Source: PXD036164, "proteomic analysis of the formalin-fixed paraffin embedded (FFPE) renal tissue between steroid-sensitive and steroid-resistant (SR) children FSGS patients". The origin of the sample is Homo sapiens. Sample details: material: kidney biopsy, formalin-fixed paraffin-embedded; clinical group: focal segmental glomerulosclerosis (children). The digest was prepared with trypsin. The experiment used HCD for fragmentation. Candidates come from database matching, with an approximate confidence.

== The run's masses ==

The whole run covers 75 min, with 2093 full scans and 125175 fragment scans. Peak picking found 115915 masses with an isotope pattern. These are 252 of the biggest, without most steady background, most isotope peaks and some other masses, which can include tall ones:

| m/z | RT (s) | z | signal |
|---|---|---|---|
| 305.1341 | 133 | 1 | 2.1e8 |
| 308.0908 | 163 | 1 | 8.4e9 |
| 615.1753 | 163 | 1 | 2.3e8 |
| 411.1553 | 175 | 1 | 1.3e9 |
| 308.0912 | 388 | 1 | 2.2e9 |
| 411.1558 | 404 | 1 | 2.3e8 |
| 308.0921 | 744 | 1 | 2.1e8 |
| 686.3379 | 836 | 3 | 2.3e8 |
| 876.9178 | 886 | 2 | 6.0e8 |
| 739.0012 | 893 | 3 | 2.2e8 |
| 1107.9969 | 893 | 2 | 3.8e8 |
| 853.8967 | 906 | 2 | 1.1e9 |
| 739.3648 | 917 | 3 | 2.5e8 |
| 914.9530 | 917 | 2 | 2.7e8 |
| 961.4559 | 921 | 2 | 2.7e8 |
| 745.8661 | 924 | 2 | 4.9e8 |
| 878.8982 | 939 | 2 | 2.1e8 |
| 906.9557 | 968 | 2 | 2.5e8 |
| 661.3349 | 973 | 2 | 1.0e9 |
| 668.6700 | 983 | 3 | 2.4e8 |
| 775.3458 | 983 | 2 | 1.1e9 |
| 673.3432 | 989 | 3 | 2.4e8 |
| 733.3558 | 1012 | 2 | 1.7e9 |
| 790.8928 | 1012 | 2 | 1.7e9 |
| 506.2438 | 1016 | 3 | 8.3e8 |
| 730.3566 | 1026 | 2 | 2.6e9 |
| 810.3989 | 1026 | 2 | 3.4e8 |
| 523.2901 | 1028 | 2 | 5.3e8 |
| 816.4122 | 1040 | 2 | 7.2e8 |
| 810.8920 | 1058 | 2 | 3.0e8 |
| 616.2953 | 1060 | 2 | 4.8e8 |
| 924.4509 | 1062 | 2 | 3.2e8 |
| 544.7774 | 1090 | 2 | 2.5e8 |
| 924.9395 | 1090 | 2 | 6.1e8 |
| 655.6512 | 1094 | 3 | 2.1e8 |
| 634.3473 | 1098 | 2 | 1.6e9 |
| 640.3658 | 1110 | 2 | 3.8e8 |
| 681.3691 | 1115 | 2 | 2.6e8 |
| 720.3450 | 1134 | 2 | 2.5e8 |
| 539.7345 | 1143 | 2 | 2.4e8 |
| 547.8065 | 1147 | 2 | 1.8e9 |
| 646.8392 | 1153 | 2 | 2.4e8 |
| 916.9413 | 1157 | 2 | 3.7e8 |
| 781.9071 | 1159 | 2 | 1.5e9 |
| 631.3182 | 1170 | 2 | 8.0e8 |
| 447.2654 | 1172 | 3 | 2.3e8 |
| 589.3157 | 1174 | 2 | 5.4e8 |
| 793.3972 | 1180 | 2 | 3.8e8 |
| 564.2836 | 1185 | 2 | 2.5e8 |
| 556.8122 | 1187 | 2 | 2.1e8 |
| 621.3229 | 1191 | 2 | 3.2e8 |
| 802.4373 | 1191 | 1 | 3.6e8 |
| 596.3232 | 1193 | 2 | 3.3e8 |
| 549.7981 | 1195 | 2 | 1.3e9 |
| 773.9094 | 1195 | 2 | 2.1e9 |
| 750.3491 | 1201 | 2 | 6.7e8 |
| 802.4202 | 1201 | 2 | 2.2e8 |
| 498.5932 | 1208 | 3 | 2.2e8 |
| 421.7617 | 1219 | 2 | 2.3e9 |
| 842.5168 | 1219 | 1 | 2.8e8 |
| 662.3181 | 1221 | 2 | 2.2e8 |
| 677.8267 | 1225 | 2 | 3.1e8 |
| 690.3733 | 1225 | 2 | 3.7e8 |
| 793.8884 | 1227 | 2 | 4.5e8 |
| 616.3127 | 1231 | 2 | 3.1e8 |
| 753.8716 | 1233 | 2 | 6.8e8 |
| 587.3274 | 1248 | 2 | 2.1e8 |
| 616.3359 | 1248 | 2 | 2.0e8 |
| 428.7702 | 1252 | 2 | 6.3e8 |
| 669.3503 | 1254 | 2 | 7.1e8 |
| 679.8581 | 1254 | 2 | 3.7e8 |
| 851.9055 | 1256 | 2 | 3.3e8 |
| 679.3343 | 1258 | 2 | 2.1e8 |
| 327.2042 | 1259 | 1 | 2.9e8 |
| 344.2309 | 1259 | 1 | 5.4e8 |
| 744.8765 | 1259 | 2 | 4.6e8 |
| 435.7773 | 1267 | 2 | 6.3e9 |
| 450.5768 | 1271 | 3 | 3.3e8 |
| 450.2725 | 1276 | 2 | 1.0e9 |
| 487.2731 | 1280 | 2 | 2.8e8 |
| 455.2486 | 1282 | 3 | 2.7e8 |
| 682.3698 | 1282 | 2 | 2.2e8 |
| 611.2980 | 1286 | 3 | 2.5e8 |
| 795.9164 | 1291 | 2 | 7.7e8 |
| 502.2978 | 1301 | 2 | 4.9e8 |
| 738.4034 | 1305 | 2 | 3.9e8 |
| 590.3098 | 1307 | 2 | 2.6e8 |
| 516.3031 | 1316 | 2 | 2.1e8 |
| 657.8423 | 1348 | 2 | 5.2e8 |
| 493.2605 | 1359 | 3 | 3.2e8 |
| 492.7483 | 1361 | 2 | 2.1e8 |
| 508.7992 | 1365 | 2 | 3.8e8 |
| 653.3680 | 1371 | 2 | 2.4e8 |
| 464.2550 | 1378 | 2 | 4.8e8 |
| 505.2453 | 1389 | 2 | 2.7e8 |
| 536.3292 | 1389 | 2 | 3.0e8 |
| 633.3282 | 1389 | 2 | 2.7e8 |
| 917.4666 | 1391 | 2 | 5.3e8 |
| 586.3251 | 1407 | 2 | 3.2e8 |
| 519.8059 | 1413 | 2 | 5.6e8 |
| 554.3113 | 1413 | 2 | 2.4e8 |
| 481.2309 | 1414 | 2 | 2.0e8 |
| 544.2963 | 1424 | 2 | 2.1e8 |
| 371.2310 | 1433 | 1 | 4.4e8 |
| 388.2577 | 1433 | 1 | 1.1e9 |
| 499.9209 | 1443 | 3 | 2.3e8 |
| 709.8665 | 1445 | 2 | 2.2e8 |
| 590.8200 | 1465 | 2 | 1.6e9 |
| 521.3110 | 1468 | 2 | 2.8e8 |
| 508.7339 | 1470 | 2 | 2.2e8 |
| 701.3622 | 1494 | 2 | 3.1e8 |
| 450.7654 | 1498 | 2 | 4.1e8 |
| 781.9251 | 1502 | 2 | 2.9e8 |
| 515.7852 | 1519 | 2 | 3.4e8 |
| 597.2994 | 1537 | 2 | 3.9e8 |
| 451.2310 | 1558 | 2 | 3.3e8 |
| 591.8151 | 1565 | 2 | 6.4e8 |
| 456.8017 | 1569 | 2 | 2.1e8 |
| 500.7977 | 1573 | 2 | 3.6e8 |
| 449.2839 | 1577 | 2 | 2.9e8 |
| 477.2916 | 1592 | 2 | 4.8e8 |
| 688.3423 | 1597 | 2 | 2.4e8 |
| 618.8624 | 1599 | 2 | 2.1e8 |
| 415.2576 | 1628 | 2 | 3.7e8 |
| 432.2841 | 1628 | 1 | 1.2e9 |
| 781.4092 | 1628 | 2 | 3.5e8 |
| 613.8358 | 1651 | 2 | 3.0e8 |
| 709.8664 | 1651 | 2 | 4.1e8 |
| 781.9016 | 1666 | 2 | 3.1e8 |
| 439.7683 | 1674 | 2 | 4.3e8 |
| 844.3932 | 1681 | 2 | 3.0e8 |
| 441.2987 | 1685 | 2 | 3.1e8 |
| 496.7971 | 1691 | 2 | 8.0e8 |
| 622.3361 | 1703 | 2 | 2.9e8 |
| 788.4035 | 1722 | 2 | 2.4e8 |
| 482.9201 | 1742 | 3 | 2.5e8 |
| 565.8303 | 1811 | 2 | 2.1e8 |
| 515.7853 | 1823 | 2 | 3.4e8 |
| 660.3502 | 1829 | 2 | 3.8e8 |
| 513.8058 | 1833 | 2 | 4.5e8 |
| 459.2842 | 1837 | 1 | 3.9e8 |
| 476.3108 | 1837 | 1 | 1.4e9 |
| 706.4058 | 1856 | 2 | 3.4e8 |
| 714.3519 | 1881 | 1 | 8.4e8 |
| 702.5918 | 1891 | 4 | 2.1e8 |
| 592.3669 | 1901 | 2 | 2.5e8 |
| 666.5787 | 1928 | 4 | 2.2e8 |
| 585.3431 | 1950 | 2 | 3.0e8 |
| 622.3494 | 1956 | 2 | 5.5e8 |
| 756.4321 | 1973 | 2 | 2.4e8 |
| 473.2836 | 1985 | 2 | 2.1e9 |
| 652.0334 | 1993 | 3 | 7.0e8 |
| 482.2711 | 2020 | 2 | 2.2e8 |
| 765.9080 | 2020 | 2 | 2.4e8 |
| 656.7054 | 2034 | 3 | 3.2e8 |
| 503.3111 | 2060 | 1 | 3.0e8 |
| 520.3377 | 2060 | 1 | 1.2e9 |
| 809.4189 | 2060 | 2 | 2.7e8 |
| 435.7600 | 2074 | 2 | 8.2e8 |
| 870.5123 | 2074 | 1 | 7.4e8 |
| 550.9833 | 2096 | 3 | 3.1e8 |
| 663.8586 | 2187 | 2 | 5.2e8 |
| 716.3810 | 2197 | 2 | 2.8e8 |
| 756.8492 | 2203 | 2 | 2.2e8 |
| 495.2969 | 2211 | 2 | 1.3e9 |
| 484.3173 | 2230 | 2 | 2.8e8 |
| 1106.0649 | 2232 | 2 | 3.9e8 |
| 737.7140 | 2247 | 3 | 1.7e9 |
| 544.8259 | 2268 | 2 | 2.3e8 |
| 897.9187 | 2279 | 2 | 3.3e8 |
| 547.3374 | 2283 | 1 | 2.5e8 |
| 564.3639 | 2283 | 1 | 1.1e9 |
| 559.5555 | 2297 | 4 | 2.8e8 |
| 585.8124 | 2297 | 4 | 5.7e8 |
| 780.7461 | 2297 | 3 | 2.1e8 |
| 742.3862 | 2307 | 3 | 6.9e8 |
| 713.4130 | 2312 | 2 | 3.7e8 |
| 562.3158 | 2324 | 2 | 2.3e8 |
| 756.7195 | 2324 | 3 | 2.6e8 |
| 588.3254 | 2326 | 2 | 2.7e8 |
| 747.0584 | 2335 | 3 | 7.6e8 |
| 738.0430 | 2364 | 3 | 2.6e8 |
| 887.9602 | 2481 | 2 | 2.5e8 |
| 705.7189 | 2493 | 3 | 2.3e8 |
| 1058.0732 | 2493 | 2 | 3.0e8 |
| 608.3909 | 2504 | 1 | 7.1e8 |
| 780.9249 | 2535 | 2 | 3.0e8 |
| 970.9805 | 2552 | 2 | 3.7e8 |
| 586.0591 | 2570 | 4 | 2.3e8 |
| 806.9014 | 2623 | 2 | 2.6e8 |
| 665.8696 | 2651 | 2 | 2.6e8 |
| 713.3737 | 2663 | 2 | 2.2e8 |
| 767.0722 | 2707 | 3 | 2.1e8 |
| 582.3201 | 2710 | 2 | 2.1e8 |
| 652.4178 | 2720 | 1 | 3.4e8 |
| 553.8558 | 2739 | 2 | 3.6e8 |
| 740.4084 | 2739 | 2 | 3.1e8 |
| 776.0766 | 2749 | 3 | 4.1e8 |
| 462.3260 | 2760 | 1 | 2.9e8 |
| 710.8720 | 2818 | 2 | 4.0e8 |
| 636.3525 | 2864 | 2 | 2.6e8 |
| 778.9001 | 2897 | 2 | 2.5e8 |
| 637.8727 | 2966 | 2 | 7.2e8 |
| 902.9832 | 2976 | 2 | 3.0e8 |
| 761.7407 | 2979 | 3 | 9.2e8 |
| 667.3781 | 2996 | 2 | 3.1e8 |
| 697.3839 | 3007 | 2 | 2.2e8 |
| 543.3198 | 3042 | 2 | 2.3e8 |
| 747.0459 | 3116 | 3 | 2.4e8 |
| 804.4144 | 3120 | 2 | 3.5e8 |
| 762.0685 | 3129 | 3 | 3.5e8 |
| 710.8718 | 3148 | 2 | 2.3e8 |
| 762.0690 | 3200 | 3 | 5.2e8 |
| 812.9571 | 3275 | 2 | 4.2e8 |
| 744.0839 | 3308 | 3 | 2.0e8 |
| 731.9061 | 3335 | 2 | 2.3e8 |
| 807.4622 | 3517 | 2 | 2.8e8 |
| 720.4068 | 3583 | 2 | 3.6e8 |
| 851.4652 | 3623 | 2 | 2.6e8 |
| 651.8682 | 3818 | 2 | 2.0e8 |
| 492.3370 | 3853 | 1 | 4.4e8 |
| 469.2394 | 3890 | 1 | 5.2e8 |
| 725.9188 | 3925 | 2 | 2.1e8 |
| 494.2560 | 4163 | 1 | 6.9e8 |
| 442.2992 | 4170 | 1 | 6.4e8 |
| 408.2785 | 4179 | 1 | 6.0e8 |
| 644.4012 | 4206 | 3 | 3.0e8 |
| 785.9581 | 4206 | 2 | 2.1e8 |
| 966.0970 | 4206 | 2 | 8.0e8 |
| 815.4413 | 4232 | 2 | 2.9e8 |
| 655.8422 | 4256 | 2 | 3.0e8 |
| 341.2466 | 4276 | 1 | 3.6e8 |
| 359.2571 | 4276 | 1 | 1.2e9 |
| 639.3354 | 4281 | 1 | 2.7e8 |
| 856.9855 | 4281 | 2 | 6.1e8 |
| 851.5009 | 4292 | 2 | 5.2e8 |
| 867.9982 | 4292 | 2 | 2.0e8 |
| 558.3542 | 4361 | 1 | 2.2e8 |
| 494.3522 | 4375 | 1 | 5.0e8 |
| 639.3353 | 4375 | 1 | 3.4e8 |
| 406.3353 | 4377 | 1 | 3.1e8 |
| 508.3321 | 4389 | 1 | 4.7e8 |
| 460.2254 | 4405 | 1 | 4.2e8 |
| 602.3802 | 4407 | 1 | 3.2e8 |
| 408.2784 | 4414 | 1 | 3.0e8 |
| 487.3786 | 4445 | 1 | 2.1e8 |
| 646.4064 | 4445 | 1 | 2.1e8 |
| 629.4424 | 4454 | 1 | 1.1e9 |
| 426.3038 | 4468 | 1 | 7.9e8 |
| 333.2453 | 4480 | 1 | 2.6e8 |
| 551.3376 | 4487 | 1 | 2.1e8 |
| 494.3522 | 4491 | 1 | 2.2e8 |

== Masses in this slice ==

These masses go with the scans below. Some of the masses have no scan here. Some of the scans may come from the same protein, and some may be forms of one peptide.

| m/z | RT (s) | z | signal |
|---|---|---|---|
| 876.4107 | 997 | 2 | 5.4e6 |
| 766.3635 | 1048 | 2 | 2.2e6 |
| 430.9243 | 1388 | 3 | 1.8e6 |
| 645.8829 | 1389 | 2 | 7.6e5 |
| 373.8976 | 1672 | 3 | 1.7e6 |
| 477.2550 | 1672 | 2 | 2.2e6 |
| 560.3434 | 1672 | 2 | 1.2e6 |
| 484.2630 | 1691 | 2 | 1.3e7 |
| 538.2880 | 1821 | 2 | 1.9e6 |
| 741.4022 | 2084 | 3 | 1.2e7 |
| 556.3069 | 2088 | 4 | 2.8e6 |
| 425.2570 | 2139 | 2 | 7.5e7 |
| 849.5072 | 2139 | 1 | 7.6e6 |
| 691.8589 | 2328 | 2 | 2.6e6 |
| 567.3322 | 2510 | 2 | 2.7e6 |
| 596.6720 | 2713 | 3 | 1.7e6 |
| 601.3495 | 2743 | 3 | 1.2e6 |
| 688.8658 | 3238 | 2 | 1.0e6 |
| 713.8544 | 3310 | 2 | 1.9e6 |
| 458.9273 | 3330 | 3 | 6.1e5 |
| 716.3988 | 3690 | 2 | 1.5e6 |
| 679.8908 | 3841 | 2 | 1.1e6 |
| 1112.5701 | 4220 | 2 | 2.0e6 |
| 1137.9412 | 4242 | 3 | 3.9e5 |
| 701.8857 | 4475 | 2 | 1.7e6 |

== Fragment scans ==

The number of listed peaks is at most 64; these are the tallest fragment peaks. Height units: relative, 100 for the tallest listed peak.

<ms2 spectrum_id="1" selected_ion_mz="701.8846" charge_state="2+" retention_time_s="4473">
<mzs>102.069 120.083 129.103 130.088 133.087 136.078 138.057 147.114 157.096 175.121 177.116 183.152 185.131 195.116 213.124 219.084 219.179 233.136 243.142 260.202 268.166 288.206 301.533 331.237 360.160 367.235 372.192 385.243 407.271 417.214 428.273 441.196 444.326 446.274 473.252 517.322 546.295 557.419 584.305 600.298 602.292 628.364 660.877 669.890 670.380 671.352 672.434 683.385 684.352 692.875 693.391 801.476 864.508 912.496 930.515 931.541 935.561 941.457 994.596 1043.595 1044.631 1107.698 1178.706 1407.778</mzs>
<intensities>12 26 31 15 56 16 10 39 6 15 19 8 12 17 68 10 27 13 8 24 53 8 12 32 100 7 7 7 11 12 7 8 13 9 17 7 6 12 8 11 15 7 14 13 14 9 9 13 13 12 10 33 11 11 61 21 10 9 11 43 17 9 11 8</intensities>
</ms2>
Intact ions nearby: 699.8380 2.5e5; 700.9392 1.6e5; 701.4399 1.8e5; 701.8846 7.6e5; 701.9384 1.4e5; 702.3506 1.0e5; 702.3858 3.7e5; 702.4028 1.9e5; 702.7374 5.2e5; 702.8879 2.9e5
ID: [+27.9949]-LAM[+15.9949]LEEDLLALK
Confidence in the match: strong
Next best: none in contention
Source protein: 3-hydroxyisobutyryl-CoA hydrolase, mitochondrial (HIBCH, Q6NVY1)
Assigned peaks: 129.103 (y1-H2O), 130.088 (y1-NH3), 147.114 (y1), 185.131 (a2), 195.116 (b2-H2O), 213.124 (b2), 260.202 (y2), 331.237 (y3), 360.160 (b3), 444.326 (y4), 473.252 (b4), 602.292 (b5), 672.434 (y6), 692.875 (p-H2O++), 801.476 (y7), 912.496 (y8-H2O), 930.515 (y8), 1043.595 (y9)

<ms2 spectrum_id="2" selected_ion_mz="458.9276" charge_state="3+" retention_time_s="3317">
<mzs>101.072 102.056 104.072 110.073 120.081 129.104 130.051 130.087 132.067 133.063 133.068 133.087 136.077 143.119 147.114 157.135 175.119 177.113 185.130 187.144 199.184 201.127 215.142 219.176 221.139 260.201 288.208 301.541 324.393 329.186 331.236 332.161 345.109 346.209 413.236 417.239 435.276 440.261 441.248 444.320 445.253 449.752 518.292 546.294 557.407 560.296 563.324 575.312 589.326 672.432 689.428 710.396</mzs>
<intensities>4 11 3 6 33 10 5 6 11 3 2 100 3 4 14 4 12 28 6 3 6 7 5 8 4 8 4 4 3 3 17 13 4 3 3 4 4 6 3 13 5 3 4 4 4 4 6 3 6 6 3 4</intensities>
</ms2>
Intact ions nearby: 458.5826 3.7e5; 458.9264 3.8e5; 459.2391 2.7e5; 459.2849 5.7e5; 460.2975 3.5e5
Compared with scan 1, this peptide measures about 27.99 Da lighter. The peaks in common include that scan's y1, y2, y3, y4 and y6. Moved by the same mass: scan 1's b2 to 185.130, b3 to 332.161, b4 to 445.253.
ID: LAM[+15.9949]LEEDLLALK
Confidence in the match: very strong
Next best: none in contention
Source protein: 3-hydroxyisobutyryl-CoA hydrolase, mitochondrial (HIBCH, Q6NVY1)
Assigned peaks: 102.056 (imm(E)), 129.104 (y1-H2O), 130.087 (y1-NH3), 147.114 (y1), 157.135 (a2), 185.130 (b2), 260.201 (y2), 331.236 (y3), 332.161 (b3), 444.320 (y4), 445.253 (b4), 557.407 (y5), 672.432 (y6)

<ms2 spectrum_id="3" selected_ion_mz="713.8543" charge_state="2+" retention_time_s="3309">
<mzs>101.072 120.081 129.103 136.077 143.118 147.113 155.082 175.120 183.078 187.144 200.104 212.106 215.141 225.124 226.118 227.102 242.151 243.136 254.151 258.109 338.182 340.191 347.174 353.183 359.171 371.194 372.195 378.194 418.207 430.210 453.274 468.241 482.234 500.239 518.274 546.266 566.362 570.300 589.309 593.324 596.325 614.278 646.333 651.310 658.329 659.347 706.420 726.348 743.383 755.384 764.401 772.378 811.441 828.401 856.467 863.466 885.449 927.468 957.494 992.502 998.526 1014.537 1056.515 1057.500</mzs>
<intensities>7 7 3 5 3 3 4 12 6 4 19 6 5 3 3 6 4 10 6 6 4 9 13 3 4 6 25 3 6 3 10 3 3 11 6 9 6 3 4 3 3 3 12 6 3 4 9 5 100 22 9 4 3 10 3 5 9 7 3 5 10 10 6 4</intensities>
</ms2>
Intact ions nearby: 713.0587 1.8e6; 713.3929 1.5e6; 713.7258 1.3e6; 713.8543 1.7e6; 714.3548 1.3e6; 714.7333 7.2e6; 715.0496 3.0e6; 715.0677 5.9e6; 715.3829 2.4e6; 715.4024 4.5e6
ID: [+27.9949]-TLQEVLTM[+15.9949]EYR
Confidence in the match: strong
Next best: none in contention
Source protein: 3-hydroxyisobutyryl-CoA hydrolase, mitochondrial (HIBCH, Q6NVY1)
Assigned peaks: 101.072 (imm(Q)), 136.077 (imm(Y)), 175.120 (y1), 215.141 (a2), 225.124 (b2-H2O), 243.136 (b2), 338.182 (y2), 353.183 (b3-H2O), 371.194 (b3), 482.234 (b4-H2O), 500.239 (b4), 651.310 (y5-CH4SO), 764.401 (y6-CH4SO), 828.401 (y6), 863.466 (y7-CH4SO), 927.468 (y7), 1056.515 (y8)

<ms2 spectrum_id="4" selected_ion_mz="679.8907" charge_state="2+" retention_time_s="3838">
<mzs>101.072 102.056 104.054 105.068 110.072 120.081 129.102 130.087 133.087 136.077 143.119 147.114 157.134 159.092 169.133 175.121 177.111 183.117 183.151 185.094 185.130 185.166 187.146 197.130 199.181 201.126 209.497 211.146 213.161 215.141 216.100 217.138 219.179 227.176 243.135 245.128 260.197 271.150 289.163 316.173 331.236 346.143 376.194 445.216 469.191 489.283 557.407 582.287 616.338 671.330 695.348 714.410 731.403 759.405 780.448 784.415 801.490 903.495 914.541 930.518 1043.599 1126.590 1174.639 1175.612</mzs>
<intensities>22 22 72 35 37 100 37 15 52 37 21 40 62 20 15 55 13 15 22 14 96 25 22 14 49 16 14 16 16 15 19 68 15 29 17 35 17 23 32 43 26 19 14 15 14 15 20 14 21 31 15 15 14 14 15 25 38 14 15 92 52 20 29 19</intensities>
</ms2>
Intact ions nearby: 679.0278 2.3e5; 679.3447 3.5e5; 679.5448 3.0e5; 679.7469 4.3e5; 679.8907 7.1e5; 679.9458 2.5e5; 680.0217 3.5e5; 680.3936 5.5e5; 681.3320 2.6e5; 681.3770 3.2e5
Against scan 2, the neutral mass is about 15.99 Da lighter. The peaks in common include scan 2's b2, y1, y2, y3 and y5. Shifted by that mass: that scan's b3 to 316.173.
ID: LAMLEEDLLALK
Confidence in the match: very strong
Next best: none in contention
Source protein: 3-hydroxyisobutyryl-CoA hydrolase, mitochondrial (HIBCH, Q6NVY1)
Assigned peaks: 102.056 (imm(E)), 104.054 (imm(M)), 129.102 (y1-H2O), 130.087 (y1-NH3), 147.114 (y1), 157.134 (a2), 185.130 (b2), 260.197 (y2), 316.173 (b3), 331.236 (y3), 445.216 (internal AMLE), 557.407 (y5), 801.490 (y7), 930.518 (y8), 1043.599 (y9), 1174.639 (y10)

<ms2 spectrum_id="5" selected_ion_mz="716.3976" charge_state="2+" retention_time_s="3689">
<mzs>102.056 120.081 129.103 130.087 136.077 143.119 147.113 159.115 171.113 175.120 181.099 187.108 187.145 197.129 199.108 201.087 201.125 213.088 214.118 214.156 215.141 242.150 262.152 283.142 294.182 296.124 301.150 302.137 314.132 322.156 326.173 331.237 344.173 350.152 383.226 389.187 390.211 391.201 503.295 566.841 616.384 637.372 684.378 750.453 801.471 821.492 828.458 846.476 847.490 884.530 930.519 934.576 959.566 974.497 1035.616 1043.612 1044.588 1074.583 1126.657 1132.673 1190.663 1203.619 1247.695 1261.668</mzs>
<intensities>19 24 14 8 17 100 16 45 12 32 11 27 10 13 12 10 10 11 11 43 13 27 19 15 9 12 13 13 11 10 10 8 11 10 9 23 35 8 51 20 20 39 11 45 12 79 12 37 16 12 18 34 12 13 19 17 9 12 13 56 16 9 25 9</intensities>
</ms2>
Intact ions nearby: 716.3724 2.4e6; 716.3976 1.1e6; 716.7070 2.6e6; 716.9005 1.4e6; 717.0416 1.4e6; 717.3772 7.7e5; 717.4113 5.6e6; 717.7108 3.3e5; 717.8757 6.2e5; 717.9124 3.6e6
Compared with scan 2, the neutral mass is about 57.02 Da heavier. The peaks in common include that scan's y1 and y3. Moved by the same mass: that scan's b2 to 242.150, b3 to 389.187.
ID: [+57.0215]-LAM[+15.9949]LEEDLLALK
Confidence in the match: moderate
Next best: none in contention
Source protein: 3-hydroxyisobutyryl-CoA hydrolase, mitochondrial (HIBCH, Q6NVY1), if the peptide is right
Assigned peaks: 102.056 (imm(E)), 129.103 (y1-H2O), 130.087 (y1-NH3), 143.119 (a1), 147.113 (y1), 171.113 (b1), 214.156 (a2), 242.150 (b2), 331.237 (y3), 389.187 (b3), 801.471 (y7), 930.519 (y8), 1043.612 (y9), 1261.668 (y11)

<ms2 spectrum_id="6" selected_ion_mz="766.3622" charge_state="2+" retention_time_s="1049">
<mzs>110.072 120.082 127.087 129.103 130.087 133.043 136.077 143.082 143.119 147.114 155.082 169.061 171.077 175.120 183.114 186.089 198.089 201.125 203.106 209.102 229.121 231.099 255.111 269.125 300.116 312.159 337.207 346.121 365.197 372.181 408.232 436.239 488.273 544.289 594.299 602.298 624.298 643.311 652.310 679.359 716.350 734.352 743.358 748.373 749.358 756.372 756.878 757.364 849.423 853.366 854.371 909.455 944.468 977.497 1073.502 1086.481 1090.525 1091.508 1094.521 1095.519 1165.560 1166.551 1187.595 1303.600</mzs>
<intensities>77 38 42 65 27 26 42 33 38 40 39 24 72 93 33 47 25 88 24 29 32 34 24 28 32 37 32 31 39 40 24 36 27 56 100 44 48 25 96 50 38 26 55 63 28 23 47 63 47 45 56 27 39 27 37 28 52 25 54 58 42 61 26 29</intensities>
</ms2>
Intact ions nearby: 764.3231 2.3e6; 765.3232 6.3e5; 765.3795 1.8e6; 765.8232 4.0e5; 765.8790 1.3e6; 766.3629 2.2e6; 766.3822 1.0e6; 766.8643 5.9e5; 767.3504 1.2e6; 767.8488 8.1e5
ID: EVTEEDLNNH[+57.0215]FK
Confidence in the match: moderate
Next best: none in contention
Source protein: 3-hydroxyisobutyryl-CoA hydrolase, mitochondrial (HIBCH, Q6NVY1), if the peptide is right
Assigned peaks: 110.072 (imm(H)), 120.082 (imm(F)), 129.103 (y1-H2O), 130.087 (y1-NH3), 147.114 (y1), 201.125 (a2), 229.121 (b2), 312.159 (b3-H2O), 488.273 (y3), 602.298 (y4), 643.311 (y10-H2O++), 652.310 (y10++), 716.350 (y5), 757.364 (p-H2O++), 944.468 (y7), 1073.502 (y8), 1303.600 (y10)

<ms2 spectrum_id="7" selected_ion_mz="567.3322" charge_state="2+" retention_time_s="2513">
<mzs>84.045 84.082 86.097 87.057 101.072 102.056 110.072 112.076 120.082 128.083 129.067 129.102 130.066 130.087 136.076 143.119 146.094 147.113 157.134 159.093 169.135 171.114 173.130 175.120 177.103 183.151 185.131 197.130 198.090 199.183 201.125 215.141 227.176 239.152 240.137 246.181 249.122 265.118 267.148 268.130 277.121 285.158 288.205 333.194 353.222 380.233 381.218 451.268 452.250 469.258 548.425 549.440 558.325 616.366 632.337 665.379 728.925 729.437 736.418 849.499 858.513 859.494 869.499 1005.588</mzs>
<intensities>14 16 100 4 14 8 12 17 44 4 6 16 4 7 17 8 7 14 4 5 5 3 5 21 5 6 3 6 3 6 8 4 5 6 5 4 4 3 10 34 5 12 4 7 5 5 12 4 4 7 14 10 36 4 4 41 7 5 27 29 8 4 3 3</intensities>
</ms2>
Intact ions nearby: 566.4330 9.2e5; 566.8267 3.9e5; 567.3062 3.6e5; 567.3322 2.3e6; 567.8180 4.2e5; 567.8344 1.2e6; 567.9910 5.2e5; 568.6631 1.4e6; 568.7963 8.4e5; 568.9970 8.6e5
ID: QK[+27.9949]IAPVFFR
Confidence in the match: strong
Next best: none in contention
Source protein: 3-hydroxyisobutyryl-CoA hydrolase, mitochondrial (HIBCH, Q6NVY1)
Assigned peaks: 84.045 (imm(Q-NH3)), 86.097 (imm(L/I)), 101.072 (a1), 120.082 (imm(F)), 157.134 (internal IA-CO), 169.135 (internal PV-CO), 175.120 (y1), 185.131 (internal IA), 197.130 (internal PV), 267.148 (b2-H2O), 268.130 (b2-NH3), 285.158 (b2), 333.194 (y5++), 380.233 (b3-H2O), 381.218 (b3-NH3), 451.268 (b4-H2O), 452.250 (b4-NH3), 469.258 (y3), 558.325 (p-H2O++), 665.379 (y5), 736.418 (y6), 849.499 (y7), 1005.588 (y8)

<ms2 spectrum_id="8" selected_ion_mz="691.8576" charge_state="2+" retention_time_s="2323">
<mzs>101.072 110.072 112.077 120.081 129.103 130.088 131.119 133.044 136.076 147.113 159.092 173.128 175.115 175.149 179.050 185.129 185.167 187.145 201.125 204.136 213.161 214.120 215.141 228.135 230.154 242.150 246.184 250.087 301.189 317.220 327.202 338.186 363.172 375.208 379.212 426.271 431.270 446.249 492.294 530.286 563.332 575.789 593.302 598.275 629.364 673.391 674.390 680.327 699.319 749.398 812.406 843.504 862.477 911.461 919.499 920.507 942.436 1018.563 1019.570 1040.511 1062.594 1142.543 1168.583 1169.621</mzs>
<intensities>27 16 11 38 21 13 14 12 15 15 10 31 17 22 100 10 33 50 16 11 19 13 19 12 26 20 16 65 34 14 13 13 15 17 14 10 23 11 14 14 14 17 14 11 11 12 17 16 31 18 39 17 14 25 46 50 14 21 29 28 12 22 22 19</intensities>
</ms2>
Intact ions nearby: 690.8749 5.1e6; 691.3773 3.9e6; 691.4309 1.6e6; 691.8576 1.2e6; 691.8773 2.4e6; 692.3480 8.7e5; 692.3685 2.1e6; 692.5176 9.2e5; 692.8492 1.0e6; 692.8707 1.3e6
ID: TLQEVLTMEYR
Confidence in the match: very strong
Next best: none in contention
Source protein: 3-hydroxyisobutyryl-CoA hydrolase, mitochondrial (HIBCH, Q6NVY1)
Assigned peaks: 101.072 (imm(Q)), 136.076 (imm(Y)), 187.145 (a2), 215.141 (b2), 338.186 (y2), 575.789 (y9-H2O++), 598.275 (y4), 699.319 (y5), 812.406 (y6), 911.461 (y7), 1040.511 (y8), 1168.583 (y9)

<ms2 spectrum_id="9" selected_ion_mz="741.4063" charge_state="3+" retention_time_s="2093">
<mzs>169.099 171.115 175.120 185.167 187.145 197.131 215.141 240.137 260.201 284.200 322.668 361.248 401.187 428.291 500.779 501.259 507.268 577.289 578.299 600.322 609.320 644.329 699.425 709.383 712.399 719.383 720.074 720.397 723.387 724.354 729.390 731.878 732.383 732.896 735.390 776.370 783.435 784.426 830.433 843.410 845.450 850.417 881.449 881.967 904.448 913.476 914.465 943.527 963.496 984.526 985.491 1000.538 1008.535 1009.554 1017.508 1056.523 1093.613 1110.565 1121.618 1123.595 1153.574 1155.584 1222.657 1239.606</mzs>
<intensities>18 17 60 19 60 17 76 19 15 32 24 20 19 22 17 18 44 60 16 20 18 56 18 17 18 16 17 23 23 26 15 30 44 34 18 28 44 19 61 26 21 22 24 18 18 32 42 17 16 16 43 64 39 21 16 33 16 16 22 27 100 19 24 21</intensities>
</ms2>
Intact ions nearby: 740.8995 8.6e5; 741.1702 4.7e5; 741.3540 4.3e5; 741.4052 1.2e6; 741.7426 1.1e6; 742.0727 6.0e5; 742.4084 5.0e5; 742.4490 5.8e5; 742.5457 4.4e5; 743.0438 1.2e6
ID: VALIHGITM[+15.9949]GGGVGLSVHGQFR
Confidence in the match: very strong
Next best: none in contention
Source protein: 3-hydroxyisobutyryl-CoA hydrolase, mitochondrial (HIBCH, Q6NVY1)
Assigned peaks: 171.115 (b2), 175.120 (y1), 284.200 (b3), 322.668 (y5++), 500.779 (y9++), 507.268 (y4), 644.329 (y5), 720.074 (p-CH4SO+++), 735.390 (p-H2O+++), 830.433 (y7), 904.448 (y18-H2O++), 913.476 (y18++), 943.527 (y8), 1000.538 (y9), 1009.554 (b10), 1123.595 (b12), 1222.657 (b13)

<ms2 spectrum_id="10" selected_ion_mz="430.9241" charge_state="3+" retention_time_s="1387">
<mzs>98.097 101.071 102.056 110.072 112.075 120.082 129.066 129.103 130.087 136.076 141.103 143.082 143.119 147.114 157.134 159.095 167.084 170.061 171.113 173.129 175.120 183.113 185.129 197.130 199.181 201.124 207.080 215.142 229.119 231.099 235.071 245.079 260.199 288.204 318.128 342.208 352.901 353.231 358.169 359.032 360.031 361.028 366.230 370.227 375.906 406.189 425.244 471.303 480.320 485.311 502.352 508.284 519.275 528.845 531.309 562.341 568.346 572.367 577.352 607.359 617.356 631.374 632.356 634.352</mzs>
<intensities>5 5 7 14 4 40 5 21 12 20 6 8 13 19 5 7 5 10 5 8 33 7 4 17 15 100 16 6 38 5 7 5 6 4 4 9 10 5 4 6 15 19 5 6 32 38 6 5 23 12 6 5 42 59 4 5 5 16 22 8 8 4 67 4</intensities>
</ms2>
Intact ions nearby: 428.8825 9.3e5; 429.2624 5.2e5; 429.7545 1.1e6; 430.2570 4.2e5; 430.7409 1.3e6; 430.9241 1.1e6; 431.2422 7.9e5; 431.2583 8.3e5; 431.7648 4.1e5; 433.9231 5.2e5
ID: M[+15.9949]SPTSLK[+28.0313]ITLR
Confidence in the match: strong
Next best: none in contention
Source protein: 3-hydroxyisobutyryl-CoA hydrolase, mitochondrial (HIBCH, Q6NVY1)
Assigned peaks: 175.120 (y1), 207.080 (a2), 288.204 (y2), 352.901 (y9+++), 425.244 (p-NH3+++), 480.320 (y8++), 485.311 (y4-NH3), 528.845 (y9++), 572.367 (y10++)

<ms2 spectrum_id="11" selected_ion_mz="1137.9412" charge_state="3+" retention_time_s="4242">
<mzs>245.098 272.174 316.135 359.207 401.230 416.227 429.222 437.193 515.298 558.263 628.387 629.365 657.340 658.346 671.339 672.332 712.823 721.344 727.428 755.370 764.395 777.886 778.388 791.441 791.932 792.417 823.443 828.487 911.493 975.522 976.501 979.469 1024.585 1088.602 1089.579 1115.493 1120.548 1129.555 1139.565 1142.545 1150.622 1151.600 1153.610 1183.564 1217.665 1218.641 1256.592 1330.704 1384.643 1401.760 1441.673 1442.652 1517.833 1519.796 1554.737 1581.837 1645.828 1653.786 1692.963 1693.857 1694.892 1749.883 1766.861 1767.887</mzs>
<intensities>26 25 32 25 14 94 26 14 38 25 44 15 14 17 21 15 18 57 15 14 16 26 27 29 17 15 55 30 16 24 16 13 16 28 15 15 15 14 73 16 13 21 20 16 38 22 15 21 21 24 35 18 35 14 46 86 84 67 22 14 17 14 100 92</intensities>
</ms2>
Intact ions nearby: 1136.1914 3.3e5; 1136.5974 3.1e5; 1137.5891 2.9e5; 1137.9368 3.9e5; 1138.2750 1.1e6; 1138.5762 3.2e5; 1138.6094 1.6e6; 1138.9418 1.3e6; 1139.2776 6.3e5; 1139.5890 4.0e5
ID: VNLIGEHTDYNQGLVLPM[+15.9949]ALELM[+15.9949]TVLVGSPR
Confidence in the match: very strong
Next best: none in contention
Source protein: Galactokinase (GALK1, P51570)
Assigned peaks: 272.174 (y2), 316.135 (internal PM[+15.9949]A), 359.207 (y3), 416.227 (y4), 515.298 (y5), 558.263 (internal PM[+15.9949]ALE), 628.387 (y6), 712.823 (b13-NH3++), 721.344 (b13++), 777.886 (b14++), 778.388 (b14++ isotope), 791.441 (y15-CH4SO++), 823.443 (y15++), 828.487 (y8), 975.522 (y9), 979.469 (b9), 1088.602 (y10), 1142.545 (b10), 1217.665 (y11), 1256.592 (b11), 1384.643 (b12), 1401.760 (y13), 1441.673 (b13), 1554.737 (b14), 1749.883 (b16-NH3)

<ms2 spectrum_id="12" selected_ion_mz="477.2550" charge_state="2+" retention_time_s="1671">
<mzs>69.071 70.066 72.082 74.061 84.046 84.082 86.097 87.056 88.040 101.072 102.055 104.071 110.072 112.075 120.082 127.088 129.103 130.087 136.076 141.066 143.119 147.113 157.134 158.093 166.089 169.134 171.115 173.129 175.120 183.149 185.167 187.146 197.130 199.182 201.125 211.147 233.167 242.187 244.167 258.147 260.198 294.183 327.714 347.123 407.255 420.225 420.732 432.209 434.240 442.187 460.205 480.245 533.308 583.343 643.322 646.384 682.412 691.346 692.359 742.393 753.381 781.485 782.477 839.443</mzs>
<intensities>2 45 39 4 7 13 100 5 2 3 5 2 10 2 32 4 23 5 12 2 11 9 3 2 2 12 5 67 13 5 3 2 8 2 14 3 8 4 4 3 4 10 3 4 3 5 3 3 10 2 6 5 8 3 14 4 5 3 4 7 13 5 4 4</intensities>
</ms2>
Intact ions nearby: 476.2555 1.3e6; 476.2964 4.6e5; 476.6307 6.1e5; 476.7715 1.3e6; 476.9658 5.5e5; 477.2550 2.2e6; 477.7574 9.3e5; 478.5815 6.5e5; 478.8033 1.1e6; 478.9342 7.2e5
ID: SLGSSDLKF
Confidence in the match: strong
Next best: none in contention
Source protein: 3-hydroxyisobutyryl-CoA hydrolase, mitochondrial (HIBCH, Q6NVY1)
Assigned peaks: 84.082 (imm(K-NH3)), 86.097 (imm(L/I)), 88.040 (imm(D)), 120.082 (imm(F)), 166.089 (y1), 173.129 (a2), 201.125 (b2), 258.147 (b3), 294.183 (y2), 347.123 (internal GSSD), 432.209 (b5), 753.381 (y7)

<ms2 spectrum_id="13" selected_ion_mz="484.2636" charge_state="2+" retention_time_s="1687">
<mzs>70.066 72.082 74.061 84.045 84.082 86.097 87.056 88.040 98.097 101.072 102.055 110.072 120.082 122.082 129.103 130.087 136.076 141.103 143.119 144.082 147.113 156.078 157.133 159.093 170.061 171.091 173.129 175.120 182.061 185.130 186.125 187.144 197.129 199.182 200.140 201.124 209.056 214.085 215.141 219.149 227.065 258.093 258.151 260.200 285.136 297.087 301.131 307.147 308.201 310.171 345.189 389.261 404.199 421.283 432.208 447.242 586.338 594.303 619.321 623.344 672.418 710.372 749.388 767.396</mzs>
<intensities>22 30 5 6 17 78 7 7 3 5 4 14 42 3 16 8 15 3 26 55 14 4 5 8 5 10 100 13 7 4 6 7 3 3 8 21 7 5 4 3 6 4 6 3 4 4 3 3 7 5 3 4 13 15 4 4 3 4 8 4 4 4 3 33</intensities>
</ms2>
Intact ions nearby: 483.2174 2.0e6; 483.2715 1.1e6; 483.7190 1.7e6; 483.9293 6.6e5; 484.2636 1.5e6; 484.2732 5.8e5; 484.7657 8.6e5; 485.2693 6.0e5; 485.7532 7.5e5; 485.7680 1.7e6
Compared with scan 12, the neutral mass is about 14.02 Da heavier. Recurring here: that scan's b2 and b5. Shifted by that mass: scan 12's y2 to 308.201, y7 to 767.396.
ID: SLGSSDLK[+14.0157]F
Confidence in the match: strong
Next best: none in contention
Source protein: 3-hydroxyisobutyryl-CoA hydrolase, mitochondrial (HIBCH, Q6NVY1)
Assigned peaks: 86.097 (imm(L/I)), 88.040 (imm(D)), 120.082 (imm(F)), 173.129 (a2), 201.124 (b2), 308.201 (y2), 421.283 (y3), 432.208 (b5), 623.344 (y5), 710.372 (y6), 749.388 (y7-H2O), 767.396 (y7)

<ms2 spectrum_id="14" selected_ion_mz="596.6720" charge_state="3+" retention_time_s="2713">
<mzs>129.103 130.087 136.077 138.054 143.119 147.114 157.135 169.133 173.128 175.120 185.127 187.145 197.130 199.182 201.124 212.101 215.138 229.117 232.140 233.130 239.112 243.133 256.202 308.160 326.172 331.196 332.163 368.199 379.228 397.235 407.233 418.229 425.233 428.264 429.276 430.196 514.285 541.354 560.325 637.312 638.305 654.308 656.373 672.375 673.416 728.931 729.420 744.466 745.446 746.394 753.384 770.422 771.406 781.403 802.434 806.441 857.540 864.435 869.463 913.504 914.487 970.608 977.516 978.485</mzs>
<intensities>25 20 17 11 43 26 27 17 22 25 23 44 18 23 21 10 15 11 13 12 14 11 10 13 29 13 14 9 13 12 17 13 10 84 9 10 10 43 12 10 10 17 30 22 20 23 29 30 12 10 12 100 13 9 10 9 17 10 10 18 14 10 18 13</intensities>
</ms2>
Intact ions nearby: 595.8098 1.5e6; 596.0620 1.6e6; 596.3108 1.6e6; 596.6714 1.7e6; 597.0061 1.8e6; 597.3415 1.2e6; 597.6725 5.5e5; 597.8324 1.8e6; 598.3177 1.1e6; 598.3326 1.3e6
Against scan 2, this peptide measures about 413.23 Da heavier. Shared peaks include scan 2's b2, b3 and y1. Moved by the same mass: scan 2's y3 to 744.466 (y7 here), y4 to 857.540 (y8 here).
ID: LAM[+15.9949]LEEDLLALK[+14.0157]SPSK
Confidence in the match: strong
Next best: none in contention
Source protein: 3-hydroxyisobutyryl-CoA hydrolase, mitochondrial (HIBCH, Q6NVY1)
Assigned peaks: 129.103 (y1-H2O), 130.087 (y1-NH3), 147.114 (y1), 157.135 (a2), 185.127 (b2), 331.196 (y3), 332.163 (b3), 418.229 (y4), 429.276 (y8++), 672.375 (y12++), 673.416 (y6), 744.466 (y7), 802.434 (y14++), 857.540 (y8)

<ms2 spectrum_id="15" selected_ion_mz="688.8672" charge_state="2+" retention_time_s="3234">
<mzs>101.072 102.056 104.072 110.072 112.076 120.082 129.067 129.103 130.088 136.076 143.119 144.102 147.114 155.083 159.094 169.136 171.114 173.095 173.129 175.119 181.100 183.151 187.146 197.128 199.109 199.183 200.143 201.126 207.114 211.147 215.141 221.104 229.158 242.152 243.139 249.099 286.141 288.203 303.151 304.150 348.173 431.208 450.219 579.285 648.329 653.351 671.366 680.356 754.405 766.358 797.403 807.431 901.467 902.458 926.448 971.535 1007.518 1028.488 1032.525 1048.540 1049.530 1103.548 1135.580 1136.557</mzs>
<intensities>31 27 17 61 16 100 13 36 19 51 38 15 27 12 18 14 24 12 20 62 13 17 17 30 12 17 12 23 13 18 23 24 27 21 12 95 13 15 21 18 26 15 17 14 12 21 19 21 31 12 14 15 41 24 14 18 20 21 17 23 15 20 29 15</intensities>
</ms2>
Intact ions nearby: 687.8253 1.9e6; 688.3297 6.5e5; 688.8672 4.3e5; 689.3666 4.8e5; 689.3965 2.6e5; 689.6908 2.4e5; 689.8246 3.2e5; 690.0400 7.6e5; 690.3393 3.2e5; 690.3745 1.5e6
ID: AGLSFFTYETLK
Confidence in the match: very strong
Next best: none in contention
Source protein: Mitochondrial coenzyme A transporter SLC25A42 (SLC25A42, Q86VD7)
Assigned peaks: 101.072 (a2), 102.056 (imm(E)), 120.082 (imm(F)), 129.067 (b2), 129.103 (y1-H2O), 130.088 (y1-NH3), 136.076 (imm(Y)), 147.114 (y1), 242.152 (b3), 653.351 (y5), 680.356 (p-NH3++), 754.405 (y6), 901.467 (y7), 1048.540 (y8), 1135.580 (y9)

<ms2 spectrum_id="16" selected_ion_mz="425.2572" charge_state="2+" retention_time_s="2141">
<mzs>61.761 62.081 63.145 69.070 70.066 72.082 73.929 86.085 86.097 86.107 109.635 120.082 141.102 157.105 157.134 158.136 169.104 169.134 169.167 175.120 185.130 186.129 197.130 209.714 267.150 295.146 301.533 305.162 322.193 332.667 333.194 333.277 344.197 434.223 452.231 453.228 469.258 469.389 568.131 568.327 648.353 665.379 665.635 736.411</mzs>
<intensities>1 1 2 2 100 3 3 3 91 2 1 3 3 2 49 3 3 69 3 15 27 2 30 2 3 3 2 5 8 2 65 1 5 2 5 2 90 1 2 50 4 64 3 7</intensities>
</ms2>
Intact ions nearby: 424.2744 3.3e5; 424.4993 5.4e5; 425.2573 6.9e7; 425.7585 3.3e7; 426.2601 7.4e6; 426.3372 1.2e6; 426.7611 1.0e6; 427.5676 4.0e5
Against scan 7, this peptide measures about 284.15 Da lighter. Recurring here: that scan's y1, y3, y5, y5++ and y6.
ID: IAPVFFR
Confidence in the match: very strong
Next best: none in contention
Source protein: 3-hydroxyisobutyryl-CoA hydrolase, mitochondrial (HIBCH, Q6NVY1)
Assigned peaks: 70.066 (imm(P)), 72.082 (imm(V)), 86.097 (imm(L/I)), 120.082 (imm(F)), 157.134 (a2), 158.136 (a2 isotope), 169.134 (internal PV-CO), 175.120 (y1), 185.130 (b2), 197.130 (internal PV), 267.150 (internal FF-CO), 295.146 (internal FF), 305.162 (y2-NH3), 322.193 (y2), 333.194 (y5++), 344.197 (internal PVF), 452.231 (y3-NH3), 469.258 (y3), 568.327 (y4), 648.353 (y5-NH3), 665.379 (y5), 736.411 (y6)

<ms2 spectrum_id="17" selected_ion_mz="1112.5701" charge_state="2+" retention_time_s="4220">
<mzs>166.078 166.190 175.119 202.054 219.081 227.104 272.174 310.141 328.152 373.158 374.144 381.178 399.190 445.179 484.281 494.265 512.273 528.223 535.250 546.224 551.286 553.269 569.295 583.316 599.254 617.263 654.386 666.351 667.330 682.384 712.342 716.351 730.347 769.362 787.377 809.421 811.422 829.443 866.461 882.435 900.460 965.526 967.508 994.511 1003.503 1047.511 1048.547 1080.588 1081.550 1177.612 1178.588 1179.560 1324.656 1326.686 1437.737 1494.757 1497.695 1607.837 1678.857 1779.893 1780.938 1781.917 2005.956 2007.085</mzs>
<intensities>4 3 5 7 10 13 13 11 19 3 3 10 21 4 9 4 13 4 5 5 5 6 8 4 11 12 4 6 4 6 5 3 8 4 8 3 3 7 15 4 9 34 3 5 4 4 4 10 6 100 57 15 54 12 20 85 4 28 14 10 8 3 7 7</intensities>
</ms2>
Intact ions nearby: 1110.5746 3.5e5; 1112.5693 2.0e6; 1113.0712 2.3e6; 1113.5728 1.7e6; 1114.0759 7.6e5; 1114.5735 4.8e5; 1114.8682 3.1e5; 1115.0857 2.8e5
ID: AM[+15.9949]PETAIGLFPDVGGGYFLPR
Confidence in the match: very strong
Next best: none in contention
Source protein: 3-hydroxyisobutyryl-CoA hydrolase, mitochondrial (HIBCH, Q6NVY1)
Assigned peaks: 175.119 (y1), 219.081 (b2), 227.104 (internal PE), 272.174 (y2), 310.141 (internal PET-H2O), 328.152 (internal PET), 381.178 (b4-CH4SO), 399.190 (internal PETA), 445.179 (b4), 512.273 (internal PETAI), 528.223 (b5-H2O), 546.224 (b5), 569.295 (internal PETAIG), 599.254 (b6-H2O), 617.263 (b6), 666.351 (b7-CH4SO), 712.342 (b7-H2O), 730.347 (b7), 769.362 (b8-H2O), 787.377 (b8), 809.421 (y7), 866.461 (y8), 882.435 (b9-H2O), 900.460 (b9), 965.526 (y9), 994.511 (y19-H2O++), 1003.503 (y19++), 1047.511 (b10), 1177.612 (y11), 1324.656 (y12), 1437.737 (y13), 1494.757 (y14), 1607.837 (y15)

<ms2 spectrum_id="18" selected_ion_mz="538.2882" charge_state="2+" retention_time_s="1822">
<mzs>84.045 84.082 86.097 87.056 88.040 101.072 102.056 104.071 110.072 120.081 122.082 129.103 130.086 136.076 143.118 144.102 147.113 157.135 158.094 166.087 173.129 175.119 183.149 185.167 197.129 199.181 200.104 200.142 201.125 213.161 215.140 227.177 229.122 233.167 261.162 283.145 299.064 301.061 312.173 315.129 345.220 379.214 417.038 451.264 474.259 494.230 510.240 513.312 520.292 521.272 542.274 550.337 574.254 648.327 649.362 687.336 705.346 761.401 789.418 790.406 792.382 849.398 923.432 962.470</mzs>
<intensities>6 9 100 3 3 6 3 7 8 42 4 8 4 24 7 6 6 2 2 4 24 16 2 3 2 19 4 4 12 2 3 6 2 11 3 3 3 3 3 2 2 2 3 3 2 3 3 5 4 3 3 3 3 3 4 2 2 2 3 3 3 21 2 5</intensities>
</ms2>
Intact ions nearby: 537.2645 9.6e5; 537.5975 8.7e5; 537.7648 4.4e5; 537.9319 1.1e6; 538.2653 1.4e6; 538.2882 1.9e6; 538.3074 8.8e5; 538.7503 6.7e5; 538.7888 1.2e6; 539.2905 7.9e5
ID: ILGSYYGFR
Confidence in the match: very strong
Next best: none in contention
Source protein: Mitochondrial coenzyme A transporter SLC25A42 (SLC25A42, Q86VD7)
Assigned peaks: 86.097 (imm(L/I)), 120.081 (imm(F)), 136.076 (imm(Y)), 158.094 (y1-NH3), 175.119 (y1), 199.181 (a2), 227.177 (b2), 379.214 (y3), 542.274 (y4), 705.346 (y5), 792.382 (y6), 849.398 (y7), 962.470 (y8)

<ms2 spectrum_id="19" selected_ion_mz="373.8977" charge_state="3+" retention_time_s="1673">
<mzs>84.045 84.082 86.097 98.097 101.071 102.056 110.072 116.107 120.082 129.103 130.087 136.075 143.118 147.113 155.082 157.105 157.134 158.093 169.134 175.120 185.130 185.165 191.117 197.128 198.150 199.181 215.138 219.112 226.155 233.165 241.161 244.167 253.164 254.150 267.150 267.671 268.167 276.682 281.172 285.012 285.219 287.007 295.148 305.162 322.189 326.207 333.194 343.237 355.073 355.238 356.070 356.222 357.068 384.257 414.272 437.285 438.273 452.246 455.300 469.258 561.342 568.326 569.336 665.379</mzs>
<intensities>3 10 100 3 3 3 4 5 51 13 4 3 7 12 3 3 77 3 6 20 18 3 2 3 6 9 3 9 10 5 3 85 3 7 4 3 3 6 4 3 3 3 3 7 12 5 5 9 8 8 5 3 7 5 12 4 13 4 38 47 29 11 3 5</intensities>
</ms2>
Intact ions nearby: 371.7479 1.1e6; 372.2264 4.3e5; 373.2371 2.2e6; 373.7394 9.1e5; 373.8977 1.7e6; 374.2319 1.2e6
Relative to scan 7, this peptide measures about 13.98 Da lighter. The peaks in common include that scan's y1, y3, y5 and y5++.
ID: QK[+14.0157]IAPVFFR
Confidence in the match: strong
Next best: none in contention
Source protein: 3-hydroxyisobutyryl-CoA hydrolase, mitochondrial (HIBCH, Q6NVY1)
Assigned peaks: 84.045 (imm(Q-NH3)), 86.097 (imm(L/I)), 101.071 (a1), 120.082 (imm(F)), 157.134 (internal IA-CO), 158.093 (y1-NH3), 169.134 (internal PV-CO), 175.120 (y1), 185.130 (internal IA), 197.128 (internal PV), 253.164 (b2-H2O), 254.150 (b2-NH3), 267.150 (internal FF-CO), 267.671 (b5-H2O++), 268.167 (b5-NH3++), 276.682 (b5++), 295.148 (internal FF), 305.162 (y2-NH3), 322.189 (y2), 333.194 (y5++), 437.285 (b4-H2O), 438.273 (b4-NH3), 455.300 (b4), 469.258 (y3), 568.326 (y4), 665.379 (y5)

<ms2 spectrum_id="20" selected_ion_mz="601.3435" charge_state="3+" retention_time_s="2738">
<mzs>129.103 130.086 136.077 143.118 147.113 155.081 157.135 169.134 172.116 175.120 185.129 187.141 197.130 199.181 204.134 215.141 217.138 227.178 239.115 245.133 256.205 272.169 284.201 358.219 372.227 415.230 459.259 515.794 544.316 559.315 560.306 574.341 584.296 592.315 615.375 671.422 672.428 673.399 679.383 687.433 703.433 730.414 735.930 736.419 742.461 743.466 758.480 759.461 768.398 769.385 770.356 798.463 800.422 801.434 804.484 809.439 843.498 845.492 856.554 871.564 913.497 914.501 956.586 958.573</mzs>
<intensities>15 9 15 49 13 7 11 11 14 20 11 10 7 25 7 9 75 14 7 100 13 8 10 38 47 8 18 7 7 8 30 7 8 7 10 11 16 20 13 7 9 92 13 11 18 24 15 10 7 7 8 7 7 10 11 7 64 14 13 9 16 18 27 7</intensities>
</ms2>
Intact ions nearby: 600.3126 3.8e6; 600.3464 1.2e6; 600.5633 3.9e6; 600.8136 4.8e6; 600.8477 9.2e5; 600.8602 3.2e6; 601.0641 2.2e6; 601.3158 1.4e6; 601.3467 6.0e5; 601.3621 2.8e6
ID: LAM[+15.9949]LEEDLLALK[+28.0313]SPSK
Confidence in the match: very weak
Next best: none in contention
Source protein: 3-hydroxyisobutyryl-CoA hydrolase, mitochondrial (HIBCH, Q6NVY1), if the peptide is right
Assigned peaks: 129.103 (y1-H2O), 130.086 (y1-NH3), 147.113 (y1), 157.135 (a2), 185.129 (b2), 679.383 (y12++), 687.433 (y6), 735.930 (y13++), 736.419 (b13++), 758.480 (y7), 809.439 (y14++), 871.564 (y8)

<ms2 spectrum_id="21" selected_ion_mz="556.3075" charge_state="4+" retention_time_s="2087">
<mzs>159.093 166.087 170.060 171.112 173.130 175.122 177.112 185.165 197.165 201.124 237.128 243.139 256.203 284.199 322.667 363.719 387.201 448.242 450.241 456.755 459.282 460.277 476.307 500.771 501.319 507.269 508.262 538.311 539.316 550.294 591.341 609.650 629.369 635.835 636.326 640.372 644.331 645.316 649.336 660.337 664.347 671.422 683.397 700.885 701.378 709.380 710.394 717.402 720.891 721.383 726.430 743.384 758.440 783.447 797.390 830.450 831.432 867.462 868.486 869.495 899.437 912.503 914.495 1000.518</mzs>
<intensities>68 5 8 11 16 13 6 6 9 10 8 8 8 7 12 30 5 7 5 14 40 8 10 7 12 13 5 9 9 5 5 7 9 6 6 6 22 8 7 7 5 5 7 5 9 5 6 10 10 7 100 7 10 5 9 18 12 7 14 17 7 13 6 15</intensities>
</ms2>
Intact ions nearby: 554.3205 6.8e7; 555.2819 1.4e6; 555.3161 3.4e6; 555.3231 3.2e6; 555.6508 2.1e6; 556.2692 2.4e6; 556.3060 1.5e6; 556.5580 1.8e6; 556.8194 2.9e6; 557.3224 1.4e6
Same neutral mass as scan 9, in a different charge state and at about the same time. Shared peaks include that scan's b2, b3, y1, y4, y5, y5++, y9 and y9++.
ID: VALIHGITM[+15.9949]GGGVGLSVHGQFR
Confidence in the match: strong
Next best: none in contention
Source protein: 3-hydroxyisobutyryl-CoA hydrolase, mitochondrial (HIBCH, Q6NVY1)
Assigned peaks: 171.112 (b2), 175.122 (y1), 256.203 (a3), 284.199 (b3), 322.667 (y5++), 450.241 (y3), 500.771 (y9++), 507.269 (y4), 550.294 (y10++), 635.835 (y13++), 644.331 (y5), 743.384 (y6), 1000.518 (y9)

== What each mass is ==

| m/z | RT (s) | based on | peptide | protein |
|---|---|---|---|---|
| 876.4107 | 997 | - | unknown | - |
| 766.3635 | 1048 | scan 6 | EVTEEDLNNH[+57.0215]FK (uncertain) | HIBCH, if the peptide is right |
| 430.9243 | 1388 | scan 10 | M[+15.9949]SPTSLK[+28.0313]ITLR | HIBCH |
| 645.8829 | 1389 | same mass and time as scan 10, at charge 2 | M[+15.9949]SPTSLK[+28.0313]ITLR | HIBCH |
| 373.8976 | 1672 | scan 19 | QK[+14.0157]IAPVFFR | HIBCH |
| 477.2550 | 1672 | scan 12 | SLGSSDLKF | HIBCH |
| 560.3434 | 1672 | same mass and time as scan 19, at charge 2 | QK[+14.0157]IAPVFFR | HIBCH |
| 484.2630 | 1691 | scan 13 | SLGSSDLK[+14.0157]F | HIBCH |
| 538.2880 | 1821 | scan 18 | ILGSYYGFR | SLC25A42 |
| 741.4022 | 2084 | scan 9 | VALIHGITM[+15.9949]GGGVGLSVHGQFR | HIBCH |
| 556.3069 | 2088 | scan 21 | VALIHGITM[+15.9949]GGGVGLSVHGQFR | HIBCH |
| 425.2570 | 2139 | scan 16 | IAPVFFR | HIBCH |
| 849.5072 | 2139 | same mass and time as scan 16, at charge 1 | IAPVFFR | HIBCH |
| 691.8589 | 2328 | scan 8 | TLQEVLTMEYR | HIBCH |
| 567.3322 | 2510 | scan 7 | QK[+27.9949]IAPVFFR | HIBCH |
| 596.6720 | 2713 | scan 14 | LAM[+15.9949]LEEDLLALK[+14.0157]SPSK | HIBCH |
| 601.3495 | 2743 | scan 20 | LAM[+15.9949]LEEDLLALK[+28.0313]SPSK (only a guess) | HIBCH, if the peptide is right |
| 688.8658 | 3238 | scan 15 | AGLSFFTYETLK | SLC25A42 |
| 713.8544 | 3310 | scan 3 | [+27.9949]-TLQEVLTM[+15.9949]EYR | HIBCH |
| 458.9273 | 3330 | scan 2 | LAM[+15.9949]LEEDLLALK | HIBCH |
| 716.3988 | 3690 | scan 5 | [+57.0215]-LAM[+15.9949]LEEDLLALK (uncertain) | HIBCH, if the peptide is right |
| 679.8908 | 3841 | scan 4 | LAMLEEDLLALK | HIBCH |
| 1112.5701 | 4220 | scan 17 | AM[+15.9949]PETAIGLFPDVGGGYFLPR | HIBCH |
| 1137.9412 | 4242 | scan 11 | VNLIGEHTDYNQGLVLPM[+15.9949]ALELM[+15.9949]TVLVGSPR | GALK1 |
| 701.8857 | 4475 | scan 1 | [+27.9949]-LAM[+15.9949]LEEDLLALK | HIBCH |

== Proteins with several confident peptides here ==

- Scans 1, 2, 3, 4, 7, 8, 9, 10, 12, 13, 14, 16, 17, 19 and 21: 9 peptides of 3-hydroxyisobutyryl-CoA hydrolase, mitochondrial (HIBCH, Q6NVY1). These scans cover residues 111-119, 136-157, 166-186, 222-237, 302-312, 321-331 and 378-386 of its 386 residues. Scans 5, 6 and 20 may belong here too.
- Scans 15 and 18: 2 peptides of Mitochondrial coenzyme A transporter SLC25A42 (SLC25A42, Q86VD7). These scans cover residues 117-125 and 201-212 of its 318 residues.